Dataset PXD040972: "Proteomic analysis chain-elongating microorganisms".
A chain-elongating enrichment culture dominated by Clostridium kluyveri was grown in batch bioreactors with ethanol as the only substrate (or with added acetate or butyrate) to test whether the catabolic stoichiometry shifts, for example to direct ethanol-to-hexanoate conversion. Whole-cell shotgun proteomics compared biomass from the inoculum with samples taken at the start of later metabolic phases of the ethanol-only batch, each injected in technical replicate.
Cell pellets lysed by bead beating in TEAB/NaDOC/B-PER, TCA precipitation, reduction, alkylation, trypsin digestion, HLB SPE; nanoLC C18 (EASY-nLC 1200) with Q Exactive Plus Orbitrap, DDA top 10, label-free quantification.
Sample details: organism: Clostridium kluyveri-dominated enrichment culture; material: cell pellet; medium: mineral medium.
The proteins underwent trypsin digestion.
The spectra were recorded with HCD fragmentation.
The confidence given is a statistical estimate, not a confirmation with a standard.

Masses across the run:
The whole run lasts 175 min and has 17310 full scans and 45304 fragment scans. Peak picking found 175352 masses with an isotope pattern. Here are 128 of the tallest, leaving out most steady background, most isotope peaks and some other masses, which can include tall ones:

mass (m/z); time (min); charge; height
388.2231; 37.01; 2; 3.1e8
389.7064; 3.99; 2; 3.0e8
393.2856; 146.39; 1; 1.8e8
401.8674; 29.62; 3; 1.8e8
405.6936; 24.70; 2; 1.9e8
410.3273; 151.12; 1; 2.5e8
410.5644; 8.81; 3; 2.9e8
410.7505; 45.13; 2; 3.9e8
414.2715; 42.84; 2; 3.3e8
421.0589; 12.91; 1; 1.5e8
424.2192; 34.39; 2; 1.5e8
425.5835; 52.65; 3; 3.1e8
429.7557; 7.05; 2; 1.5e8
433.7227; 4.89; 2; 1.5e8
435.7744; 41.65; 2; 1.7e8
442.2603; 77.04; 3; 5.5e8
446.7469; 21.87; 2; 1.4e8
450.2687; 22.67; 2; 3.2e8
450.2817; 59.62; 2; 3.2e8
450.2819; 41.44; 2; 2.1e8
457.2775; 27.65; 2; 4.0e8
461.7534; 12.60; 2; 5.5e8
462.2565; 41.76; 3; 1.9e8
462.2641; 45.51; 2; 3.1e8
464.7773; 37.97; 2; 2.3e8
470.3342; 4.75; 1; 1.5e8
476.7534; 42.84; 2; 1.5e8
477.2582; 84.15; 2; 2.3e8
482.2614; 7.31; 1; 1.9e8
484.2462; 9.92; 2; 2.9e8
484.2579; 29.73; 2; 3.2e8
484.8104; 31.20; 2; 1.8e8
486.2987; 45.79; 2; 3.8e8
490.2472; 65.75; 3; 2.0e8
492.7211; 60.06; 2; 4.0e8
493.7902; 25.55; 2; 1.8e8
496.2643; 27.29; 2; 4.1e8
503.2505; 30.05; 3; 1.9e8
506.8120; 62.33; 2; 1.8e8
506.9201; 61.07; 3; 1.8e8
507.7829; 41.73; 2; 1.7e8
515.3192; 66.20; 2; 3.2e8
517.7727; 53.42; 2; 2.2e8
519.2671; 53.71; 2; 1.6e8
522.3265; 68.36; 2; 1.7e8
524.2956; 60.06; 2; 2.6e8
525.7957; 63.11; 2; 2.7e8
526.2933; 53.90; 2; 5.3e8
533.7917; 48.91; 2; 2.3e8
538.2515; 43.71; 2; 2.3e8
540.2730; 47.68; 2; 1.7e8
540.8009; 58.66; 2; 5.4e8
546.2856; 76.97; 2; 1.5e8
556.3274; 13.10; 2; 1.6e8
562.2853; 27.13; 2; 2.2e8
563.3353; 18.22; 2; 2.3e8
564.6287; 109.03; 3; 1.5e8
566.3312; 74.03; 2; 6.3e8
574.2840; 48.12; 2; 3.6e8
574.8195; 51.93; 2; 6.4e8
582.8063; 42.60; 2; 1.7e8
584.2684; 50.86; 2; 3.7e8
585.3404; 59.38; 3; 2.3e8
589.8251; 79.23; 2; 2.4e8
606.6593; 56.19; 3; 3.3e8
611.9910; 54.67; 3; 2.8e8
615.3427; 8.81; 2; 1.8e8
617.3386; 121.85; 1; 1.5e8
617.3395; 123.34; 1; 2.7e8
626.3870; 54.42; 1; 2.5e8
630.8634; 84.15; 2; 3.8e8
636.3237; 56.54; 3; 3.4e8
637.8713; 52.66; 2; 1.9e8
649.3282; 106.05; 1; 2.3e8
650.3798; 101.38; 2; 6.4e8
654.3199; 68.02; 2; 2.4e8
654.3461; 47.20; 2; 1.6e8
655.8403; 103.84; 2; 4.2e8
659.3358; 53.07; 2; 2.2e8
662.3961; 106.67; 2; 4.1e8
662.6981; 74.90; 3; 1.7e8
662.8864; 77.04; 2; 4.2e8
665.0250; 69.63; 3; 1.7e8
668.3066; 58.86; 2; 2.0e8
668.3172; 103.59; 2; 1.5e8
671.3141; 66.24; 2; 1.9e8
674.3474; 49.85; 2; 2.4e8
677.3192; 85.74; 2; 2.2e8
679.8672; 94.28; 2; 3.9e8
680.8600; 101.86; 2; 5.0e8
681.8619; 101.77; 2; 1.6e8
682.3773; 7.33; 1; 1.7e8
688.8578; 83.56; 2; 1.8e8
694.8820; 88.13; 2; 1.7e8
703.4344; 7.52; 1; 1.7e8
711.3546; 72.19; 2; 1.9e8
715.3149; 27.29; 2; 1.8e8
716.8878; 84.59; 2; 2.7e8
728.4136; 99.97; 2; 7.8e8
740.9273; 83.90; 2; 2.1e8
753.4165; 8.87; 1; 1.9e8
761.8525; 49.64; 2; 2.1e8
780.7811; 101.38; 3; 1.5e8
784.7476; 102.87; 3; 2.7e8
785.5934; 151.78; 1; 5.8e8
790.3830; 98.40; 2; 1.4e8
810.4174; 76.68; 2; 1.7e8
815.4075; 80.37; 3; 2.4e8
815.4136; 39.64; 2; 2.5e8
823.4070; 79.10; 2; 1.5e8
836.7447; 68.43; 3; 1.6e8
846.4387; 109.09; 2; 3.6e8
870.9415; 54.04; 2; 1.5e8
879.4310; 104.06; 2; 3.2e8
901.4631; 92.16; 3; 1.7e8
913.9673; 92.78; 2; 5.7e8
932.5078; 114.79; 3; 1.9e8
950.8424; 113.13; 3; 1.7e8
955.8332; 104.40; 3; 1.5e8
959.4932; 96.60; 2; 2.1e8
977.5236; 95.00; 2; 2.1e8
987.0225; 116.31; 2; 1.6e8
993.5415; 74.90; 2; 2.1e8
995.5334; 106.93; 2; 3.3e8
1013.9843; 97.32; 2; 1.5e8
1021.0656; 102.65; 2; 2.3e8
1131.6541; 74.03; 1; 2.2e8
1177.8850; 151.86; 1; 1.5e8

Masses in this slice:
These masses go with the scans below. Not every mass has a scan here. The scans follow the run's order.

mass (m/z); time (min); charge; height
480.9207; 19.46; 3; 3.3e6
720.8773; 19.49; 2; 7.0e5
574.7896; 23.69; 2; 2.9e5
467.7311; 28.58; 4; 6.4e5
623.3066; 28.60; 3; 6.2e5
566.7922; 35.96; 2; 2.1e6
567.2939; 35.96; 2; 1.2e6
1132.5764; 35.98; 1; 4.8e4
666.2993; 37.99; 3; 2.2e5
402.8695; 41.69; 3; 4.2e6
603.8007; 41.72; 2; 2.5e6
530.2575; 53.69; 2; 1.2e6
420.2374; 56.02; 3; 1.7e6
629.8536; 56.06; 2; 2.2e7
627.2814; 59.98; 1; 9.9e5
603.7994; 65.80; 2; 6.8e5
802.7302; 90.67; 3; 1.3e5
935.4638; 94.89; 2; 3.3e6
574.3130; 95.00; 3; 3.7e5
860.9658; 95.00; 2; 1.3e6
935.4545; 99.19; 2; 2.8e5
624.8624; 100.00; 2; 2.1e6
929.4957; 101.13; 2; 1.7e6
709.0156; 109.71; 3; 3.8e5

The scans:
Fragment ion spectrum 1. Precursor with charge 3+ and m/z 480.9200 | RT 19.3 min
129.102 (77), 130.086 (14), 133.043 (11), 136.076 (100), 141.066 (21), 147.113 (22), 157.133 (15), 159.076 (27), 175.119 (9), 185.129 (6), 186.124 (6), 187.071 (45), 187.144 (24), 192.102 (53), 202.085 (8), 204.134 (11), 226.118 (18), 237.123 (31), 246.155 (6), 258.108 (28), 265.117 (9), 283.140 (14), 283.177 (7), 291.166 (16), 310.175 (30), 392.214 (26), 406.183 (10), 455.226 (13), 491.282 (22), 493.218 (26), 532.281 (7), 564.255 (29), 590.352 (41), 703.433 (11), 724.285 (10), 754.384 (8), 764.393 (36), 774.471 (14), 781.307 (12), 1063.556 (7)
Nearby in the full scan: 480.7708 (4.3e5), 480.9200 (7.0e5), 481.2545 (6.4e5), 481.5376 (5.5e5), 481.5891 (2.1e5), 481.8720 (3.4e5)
Peak identities:
y1 +K 147.113
y2 +Y 310.175
y7 764.393
y10 +GNK 1063.556
y10(2+) 532.281
b2 +YT 265.117
y1-18 129.102
y1-17 130.086
a2 237.123
KPG internal 283.177
PGKGD internal 455.226
imm. Y 136.076
Proposed peptide: YTIGNKPGKGDYK (90%)
Another precursor seems to contribute: GEAIVVTSGK/2 at m/z 480.77, with b2 187.071, y2 204.134, b3 258.108, y3 291.166, y4 392.214, y5 491.282, y6 590.352, y7 703.433, y8 774.471

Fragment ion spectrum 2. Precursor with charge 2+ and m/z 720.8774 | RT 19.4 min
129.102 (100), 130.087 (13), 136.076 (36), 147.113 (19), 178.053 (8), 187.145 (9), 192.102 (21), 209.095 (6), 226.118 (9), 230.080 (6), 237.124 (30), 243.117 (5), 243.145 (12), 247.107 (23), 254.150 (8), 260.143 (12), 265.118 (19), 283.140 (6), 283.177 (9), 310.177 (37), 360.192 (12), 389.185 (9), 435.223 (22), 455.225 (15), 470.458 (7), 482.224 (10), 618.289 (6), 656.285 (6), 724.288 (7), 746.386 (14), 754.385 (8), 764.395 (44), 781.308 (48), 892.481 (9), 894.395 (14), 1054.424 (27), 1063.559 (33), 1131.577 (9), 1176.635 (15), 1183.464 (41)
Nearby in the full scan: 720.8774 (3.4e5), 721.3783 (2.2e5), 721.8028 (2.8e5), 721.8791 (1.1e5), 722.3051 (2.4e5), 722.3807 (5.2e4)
The same neutral mass as scan 1, at another charge and at about the same time. Recurring here: scan 1's b2, y1, y2, y7 and y10.
Peak identities:
y1 +K 147.113
y2 +Y 310.177
y4 +GD 482.224
y7 +PGK 764.395
y8 +K 892.481
y10 +GN 1063.559
y11 +I 1176.635
b2 +YT 265.118
b4 +IG 435.223
b11 1131.577
y1-18 129.102
y1-17 130.087
y7-18 746.386
b2-18 247.107
b3-18 360.192
a2 237.124
NK internal 243.145
KPG internal 283.177
PGKGD internal 455.225
PGKGDY internal 618.289
imm. Y 136.076
Proposed peptide: YTIGNKPGKGDYK (99%)

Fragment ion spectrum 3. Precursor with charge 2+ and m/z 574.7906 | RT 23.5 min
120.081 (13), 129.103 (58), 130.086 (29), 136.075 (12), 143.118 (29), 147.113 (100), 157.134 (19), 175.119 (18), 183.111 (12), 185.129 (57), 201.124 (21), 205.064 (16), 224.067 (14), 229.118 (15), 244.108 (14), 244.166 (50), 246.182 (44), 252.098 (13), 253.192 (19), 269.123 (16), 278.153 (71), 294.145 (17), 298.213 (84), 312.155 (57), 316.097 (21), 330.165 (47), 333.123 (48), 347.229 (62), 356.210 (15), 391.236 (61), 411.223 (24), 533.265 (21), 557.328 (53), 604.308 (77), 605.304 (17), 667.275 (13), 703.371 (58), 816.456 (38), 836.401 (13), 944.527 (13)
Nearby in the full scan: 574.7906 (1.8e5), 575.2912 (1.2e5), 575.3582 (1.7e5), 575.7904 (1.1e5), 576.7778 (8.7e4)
Peak identities:
y1 +R 175.119
y5 533.265
y6 +A 604.308
y7 +V 703.371
y8 +L 816.456
y9 +Q 944.527
b2 +M[Oxidation]G 205.064
b3 +Q 333.123
y6-17(2+) 294.145
b3-64 269.123
b3-17 316.097
Proposed peptide: M[Oxidation]GQLVAAEASR (99%)

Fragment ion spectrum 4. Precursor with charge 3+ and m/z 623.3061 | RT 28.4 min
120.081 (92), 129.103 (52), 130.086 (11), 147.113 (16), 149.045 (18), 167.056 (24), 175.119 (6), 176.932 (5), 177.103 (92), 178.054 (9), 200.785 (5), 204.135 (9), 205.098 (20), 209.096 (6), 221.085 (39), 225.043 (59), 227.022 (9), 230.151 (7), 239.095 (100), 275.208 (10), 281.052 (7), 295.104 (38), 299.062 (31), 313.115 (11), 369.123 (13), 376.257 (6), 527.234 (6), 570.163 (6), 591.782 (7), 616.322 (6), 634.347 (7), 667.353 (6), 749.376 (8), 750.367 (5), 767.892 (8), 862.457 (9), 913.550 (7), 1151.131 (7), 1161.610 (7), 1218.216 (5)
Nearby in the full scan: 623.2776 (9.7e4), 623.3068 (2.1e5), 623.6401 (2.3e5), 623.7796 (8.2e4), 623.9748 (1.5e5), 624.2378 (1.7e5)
Peak identities:
y1 +K 147.113
y2 +K 275.208
y3 +T 376.257
y5 +EE 634.347
y6 +D 749.376
y7 +I 862.457
y10 +GNK 1161.610
y12(2+) +TA 667.353
y14(2+) +NS 767.892
b2 +GF 205.098
y1-18 129.103
y1-17 130.086
y5-18 616.322
a2 177.103
imm. F 120.081
Proposed peptide: GFENSTAGNKIDEETKK (99%)

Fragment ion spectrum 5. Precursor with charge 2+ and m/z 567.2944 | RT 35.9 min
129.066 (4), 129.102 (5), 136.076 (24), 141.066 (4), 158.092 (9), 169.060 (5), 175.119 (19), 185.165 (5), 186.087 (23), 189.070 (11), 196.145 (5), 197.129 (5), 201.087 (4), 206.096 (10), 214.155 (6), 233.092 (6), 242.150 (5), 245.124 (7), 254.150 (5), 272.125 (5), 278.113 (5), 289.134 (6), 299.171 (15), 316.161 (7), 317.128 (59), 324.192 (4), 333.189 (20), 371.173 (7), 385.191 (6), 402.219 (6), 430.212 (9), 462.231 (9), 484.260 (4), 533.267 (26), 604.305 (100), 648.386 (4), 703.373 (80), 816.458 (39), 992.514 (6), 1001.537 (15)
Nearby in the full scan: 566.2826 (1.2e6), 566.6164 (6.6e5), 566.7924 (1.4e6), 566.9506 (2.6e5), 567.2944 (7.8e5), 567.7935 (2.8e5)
Peak identities:
y1 +R 175.119
y3 +AS 333.189
y4 +E 462.231
y5 +A 533.267
y6 +A 604.305
y7 +V 703.373
y8 +L 816.458
y10 +GQ 1001.537
b2 +MG 189.070
b3 +Q 317.128
b4 +L 430.212
y1-17 158.092
y2-17 245.124
y3-17 316.161
a3 289.134
a4 402.219
GQ internal 186.087
AE internal 201.087
QL-28 internal 214.155
QL internal 242.150
AAE internal 272.125
GQL internal 299.171
Proposed peptide: MGQLVAAEASR picked at isotope +1 (99%)

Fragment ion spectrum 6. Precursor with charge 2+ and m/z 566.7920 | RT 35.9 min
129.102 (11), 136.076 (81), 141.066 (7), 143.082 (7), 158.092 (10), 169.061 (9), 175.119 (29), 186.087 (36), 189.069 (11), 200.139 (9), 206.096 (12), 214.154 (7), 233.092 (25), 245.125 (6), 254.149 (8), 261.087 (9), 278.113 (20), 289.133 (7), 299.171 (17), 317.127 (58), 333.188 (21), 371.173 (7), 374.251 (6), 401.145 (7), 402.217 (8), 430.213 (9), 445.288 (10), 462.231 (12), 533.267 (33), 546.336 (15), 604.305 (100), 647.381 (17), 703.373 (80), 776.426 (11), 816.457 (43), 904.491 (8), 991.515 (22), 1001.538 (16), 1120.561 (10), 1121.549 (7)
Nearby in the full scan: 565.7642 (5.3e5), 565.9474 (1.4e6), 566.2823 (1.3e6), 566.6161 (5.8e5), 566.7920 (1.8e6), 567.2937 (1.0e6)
Against scan 3, the neutral mass is about 16.00 Da lighter. The peaks in common include that scan's y1, y5, y6, y7 and y8. Moved by the same mass: that scan's b2 to 189.069, b3 to 317.127.
Peak identities:
y1 +R 175.119
y3 +AS 333.188
y4 +E 462.231
y5 +A 533.267
y6 +A 604.305
y7 +V 703.373
y8 +L 816.457
y10 +GQ 1001.538
b2 +MG 189.069
b3 +Q 317.127
b4 +L 430.213
y1-17 158.092
y2-17 245.125
a3 289.133
a4 402.217
AA internal 143.082
GQ internal 186.087
GQL internal 299.171
Proposed peptide: MGQLVAAEASR (99%)

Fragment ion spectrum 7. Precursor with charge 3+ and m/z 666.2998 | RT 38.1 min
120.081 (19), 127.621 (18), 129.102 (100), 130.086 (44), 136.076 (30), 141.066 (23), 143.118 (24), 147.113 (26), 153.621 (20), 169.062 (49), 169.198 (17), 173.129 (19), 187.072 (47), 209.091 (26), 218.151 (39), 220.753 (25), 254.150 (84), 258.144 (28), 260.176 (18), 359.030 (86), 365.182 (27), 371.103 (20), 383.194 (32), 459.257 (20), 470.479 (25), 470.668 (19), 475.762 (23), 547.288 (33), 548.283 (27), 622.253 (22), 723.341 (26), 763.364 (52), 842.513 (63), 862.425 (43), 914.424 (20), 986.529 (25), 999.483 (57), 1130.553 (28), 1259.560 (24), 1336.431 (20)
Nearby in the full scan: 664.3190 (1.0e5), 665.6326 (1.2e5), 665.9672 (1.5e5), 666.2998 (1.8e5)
Peak identities:
y1 +K 147.113
y2 +A 218.151
y5 +NNT 547.288
y7 +TD 763.364
y8 +V 862.425
y9 +H 999.483
y11 +EM 1259.560
b2 +EG 187.072
y1-18 129.102
y1-17 130.086
b2-18 169.062
b4-18 383.194
Proposed peptide: EGITSTM[Oxidation]EMHVTDNNTAK picked at isotope +2 (80%) or EGITSTMEM[Oxidation]HVTDNNTAK picked at isotope +2 (10%)
Positional isomers that this scan does not fully resolve.

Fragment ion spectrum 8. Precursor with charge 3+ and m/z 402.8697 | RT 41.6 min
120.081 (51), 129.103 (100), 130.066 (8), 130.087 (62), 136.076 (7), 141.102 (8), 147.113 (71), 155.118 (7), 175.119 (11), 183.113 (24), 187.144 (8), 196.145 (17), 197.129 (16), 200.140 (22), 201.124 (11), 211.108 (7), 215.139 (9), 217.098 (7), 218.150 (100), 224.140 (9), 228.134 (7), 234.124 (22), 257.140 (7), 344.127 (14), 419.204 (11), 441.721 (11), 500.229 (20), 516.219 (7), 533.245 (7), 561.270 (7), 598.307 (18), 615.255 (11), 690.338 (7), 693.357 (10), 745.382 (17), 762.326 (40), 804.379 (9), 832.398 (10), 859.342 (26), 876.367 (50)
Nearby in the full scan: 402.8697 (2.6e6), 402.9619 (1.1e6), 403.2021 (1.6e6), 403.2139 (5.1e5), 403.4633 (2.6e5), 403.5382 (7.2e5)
Peak identities:
y1 +K 147.113
y2 +A 218.150
y5 +PMD 561.270
y7 +DR 832.398
b2 +IN 228.134
y1-18 129.103
y1-17 130.087
y2-17 201.124
b2-17 211.108
a2 200.140
PMD internal 344.127
FDR internal 419.204
DRPM internal 500.229
NFDR internal 533.245
imm. F 120.081
Proposed peptide: INFDRPMDAK (99%)

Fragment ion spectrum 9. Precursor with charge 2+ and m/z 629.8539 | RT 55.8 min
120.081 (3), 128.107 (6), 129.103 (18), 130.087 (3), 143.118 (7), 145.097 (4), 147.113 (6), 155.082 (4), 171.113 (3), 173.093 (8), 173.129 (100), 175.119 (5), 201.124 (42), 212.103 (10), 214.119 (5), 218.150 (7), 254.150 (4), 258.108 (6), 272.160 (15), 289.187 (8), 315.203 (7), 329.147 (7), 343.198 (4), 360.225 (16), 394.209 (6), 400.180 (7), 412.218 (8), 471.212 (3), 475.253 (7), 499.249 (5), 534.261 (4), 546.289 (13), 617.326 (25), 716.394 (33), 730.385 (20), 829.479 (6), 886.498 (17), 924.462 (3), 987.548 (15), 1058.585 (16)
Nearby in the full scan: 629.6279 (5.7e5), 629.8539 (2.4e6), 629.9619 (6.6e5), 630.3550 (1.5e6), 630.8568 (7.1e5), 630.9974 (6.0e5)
Peak identities:
y1 +K 147.113
y2 +A 218.150
y3 +A 289.187
y4 +A 360.225
y5 +D 475.253
y6 +A 546.289
y7 +A 617.326
y8 +V 716.394
y9 +I 829.479
y10 +G 886.498
y11 +T 987.548
y12 +A 1058.585
b2 +SI 201.124
b3 +A 272.160
y1-18 129.103
y1-17 130.087
y4-17 343.198
b3-18 254.150
b5-18 412.218
a2 173.129
GI-28 internal 143.118
AT-28 internal 145.097
AT-18 internal 155.082
GI internal 171.113
AT internal 173.093
AAA internal 214.119
AAD internal 258.108
AADA internal 329.147
Proposed peptide: SIATGIVAADAAAK (99%)

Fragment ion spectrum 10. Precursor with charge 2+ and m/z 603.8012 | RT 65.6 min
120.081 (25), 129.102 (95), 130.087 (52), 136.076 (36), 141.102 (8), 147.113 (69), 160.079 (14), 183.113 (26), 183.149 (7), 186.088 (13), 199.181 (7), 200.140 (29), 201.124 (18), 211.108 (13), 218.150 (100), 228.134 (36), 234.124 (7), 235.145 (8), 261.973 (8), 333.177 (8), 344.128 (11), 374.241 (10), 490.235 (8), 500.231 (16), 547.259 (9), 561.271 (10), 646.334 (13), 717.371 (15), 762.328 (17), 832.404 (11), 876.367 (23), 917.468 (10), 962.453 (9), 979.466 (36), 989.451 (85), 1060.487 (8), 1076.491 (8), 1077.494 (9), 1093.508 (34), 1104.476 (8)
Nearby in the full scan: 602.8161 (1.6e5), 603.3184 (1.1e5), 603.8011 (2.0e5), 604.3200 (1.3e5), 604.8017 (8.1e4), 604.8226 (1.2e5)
The same neutral mass as scan 8, at another charge, but 24 min later. Shared peaks include scan 8's b2, y1, y2, y5 and y7.
Peak identities:
y1 +K 147.113
y2 +A 218.150
y3 +D 333.177
y5 +PM 561.271
y6 +R 717.371
y7 +D 832.404
y8 +F 979.466
y9 +N 1093.508
y9(2+) 547.259
b2 +IN 228.134
b4 +FD 490.235
b5 +R 646.334
b8 +PMD 989.451
b9 +A 1060.487
y1-18 129.102
y1-17 130.087
y2-17 201.124
y9-17 1076.491
b2-17 211.108
a2 200.140
PMD internal 344.128
DRPM internal 500.231
imm. F 120.081
y9-17+i 1077.494
Proposed peptide: INFDRPMDAK (99%)

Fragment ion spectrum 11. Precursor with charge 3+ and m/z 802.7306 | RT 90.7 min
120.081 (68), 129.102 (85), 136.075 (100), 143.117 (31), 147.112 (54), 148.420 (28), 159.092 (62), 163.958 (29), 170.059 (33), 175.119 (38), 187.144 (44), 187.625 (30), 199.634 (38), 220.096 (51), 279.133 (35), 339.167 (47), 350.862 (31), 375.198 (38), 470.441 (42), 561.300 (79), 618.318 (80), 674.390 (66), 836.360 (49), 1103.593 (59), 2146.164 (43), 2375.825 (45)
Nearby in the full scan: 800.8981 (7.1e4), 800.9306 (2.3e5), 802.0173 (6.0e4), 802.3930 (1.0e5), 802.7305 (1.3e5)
Peak identities: nothing assigned
Proposed peptide: no confident match

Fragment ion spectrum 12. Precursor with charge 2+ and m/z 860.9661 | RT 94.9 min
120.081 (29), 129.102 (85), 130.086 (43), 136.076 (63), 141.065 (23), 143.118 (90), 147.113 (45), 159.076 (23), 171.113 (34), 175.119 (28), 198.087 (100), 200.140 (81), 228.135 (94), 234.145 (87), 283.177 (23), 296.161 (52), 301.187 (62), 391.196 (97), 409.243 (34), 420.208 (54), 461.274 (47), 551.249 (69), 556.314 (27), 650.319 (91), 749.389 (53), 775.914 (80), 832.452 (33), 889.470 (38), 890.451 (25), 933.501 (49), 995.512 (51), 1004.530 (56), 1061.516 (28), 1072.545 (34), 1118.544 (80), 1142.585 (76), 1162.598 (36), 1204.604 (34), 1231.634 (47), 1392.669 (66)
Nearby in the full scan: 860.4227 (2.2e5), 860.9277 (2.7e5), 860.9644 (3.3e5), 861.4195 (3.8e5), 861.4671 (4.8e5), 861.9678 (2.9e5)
Peak identities:
y1 +K 147.113
y2 +S 234.145
y4 +NI 461.274
y8 832.452
y9 +Y 995.512
y10 +F 1142.585
y14(2+) 775.914
b2 +VA 171.113
y1-18 129.102
y1-17 130.086
a2 143.118
PPT internal 296.161
PPTI internal 409.243
PPTIF internal 556.314
imm. F 120.081
imm. Y 136.076
Proposed peptide: VAPPTIFYGNSINISK (90%)

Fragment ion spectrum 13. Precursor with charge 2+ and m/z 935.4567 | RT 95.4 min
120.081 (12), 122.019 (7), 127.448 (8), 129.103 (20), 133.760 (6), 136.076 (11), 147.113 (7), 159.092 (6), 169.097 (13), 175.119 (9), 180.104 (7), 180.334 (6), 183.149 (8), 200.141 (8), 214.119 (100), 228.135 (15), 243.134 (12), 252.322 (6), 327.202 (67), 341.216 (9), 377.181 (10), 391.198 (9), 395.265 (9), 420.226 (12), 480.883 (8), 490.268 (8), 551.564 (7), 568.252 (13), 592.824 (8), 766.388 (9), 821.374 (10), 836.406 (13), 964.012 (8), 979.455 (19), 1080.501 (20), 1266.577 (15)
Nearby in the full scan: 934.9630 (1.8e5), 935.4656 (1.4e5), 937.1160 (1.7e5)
Peak identities:
y1 +K 147.113
y4 +AMA 420.226
y8 821.374
y10 +GT 979.455
y11 +T 1080.501
y12 +W 1266.577
b2 +VN 214.119
b3 +I 327.202
y1-18 129.103
y2-18 200.141
NI internal 228.135
NII internal 341.216
imm. Y 136.076
imm. W 159.092
Proposed peptide: VNIIYWTGTGNTEAMAK picked at isotope +1 (90%)

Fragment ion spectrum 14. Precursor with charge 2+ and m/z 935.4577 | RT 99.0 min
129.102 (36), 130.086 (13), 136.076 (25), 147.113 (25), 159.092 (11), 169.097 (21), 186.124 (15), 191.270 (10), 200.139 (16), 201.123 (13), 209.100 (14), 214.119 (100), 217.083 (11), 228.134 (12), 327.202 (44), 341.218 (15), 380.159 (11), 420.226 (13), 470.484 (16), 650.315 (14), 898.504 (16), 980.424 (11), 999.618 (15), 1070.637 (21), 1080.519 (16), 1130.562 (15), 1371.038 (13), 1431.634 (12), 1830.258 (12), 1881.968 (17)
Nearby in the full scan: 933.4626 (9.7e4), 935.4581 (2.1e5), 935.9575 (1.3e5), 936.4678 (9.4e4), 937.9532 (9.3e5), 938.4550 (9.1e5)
Peak identities:
y1 +K 147.113
y4 +AMA 420.226
y6 +TE 650.315
y10 980.424
b2 +VN 214.119
b3 +I 327.202
y1-18 129.102
y1-17 130.086
y2-18 200.139
y2-17 201.123
a2 186.124
N[Deamidated]T internal 217.083
NI internal 228.134
NII internal 341.218
imm. Y 136.076
imm. W 159.092
Proposed peptide: VNIIYWTGTGN[Deamidated]TEAMAK (85%)

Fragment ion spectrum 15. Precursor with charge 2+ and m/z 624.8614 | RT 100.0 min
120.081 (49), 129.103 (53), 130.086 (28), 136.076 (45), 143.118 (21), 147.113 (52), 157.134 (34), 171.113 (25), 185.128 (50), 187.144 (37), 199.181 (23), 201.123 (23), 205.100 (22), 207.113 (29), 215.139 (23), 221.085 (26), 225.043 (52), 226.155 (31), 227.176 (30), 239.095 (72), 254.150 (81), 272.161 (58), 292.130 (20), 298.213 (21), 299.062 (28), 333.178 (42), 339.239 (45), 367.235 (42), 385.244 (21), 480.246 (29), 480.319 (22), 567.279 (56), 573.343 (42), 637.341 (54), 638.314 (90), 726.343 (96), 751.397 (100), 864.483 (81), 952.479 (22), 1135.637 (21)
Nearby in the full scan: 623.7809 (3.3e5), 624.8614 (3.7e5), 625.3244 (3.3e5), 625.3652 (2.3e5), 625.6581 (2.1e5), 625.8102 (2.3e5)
Peak identities:
y1 +K 147.113
y3 +GE 333.178
y4 +F 480.246
y5 +S 567.279
y6 +A 638.314
y7 +L 751.397
y8 +L 864.483
y11 +GTL 1135.637
b2 +LG 171.113
b3 +T 272.161
b4 +L 385.244
y1-18 129.103
y1-17 130.086
b3-18 254.150
b4-18 367.235
b5-18 480.319
a2 143.118
LA-28 internal 157.134
LA internal 185.128
TL-28 internal 187.144
LL-28 internal 199.181
TL internal 215.139
LL internal 227.176
SFG internal 292.130
LLA internal 298.213
imm. F 120.081
Proposed peptide: LGTLLLASFGEK (99%)

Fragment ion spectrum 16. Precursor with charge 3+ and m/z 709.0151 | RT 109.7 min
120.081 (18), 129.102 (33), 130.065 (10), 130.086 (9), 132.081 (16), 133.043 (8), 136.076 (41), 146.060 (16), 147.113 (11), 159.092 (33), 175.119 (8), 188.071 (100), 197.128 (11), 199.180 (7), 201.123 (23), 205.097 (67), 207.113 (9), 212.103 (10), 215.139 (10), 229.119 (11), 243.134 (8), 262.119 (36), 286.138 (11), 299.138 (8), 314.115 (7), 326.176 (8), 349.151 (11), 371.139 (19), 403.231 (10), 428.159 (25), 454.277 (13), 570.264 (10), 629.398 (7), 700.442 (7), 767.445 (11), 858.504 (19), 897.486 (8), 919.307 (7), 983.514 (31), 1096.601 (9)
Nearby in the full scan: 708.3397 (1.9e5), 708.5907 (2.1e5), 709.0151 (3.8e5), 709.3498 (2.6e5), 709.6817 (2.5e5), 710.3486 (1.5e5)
Peak identities:
y1 +K 147.113
y4 +HAV 454.277
y7 +AIE 767.445
y9 +SE 983.514
y10 +I 1096.601
b2 +NP 212.103
y1-18 129.102
y1-17 130.086
imm. C(cam) 133.043
Proposed peptide: NPNTGGSLGC[Carbamidomethyl]AISEAIEHAVK (90%)

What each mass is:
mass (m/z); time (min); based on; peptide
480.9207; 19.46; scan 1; YTIGNKPGKGDYK
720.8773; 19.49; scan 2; YTIGNKPGKGDYK
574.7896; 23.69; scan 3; M[Oxidation]GQLVAAEASR
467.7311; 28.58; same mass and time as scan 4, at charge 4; GFENSTAGNKIDEETKK
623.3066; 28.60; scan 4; GFENSTAGNKIDEETKK
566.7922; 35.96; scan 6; MGQLVAAEASR
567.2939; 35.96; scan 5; MGQLVAAEASR picked at isotope +1
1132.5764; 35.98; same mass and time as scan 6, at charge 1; MGQLVAAEASR
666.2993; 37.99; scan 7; EGITSTM[Oxidation]EMHVTDNNTAK picked at isotope +2 (site uncertain)
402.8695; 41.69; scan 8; INFDRPMDAK
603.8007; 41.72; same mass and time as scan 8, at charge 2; INFDRPMDAK
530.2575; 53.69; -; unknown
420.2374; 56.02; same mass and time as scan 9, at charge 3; SIATGIVAADAAAK
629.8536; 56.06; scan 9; SIATGIVAADAAAK
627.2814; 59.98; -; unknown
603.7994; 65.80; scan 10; INFDRPMDAK
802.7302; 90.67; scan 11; unknown
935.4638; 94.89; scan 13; VNIIYWTGTGNTEAMAK picked at isotope +1
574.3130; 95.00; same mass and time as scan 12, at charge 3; VAPPTIFYGNSINISK
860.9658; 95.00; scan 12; VAPPTIFYGNSINISK
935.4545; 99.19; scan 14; VNIIYWTGTGN[Deamidated]TEAMAK
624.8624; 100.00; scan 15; LGTLLLASFGEK
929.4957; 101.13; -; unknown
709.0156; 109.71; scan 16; NPNTGGSLGC[Carbamidomethyl]AISEAIEHAVK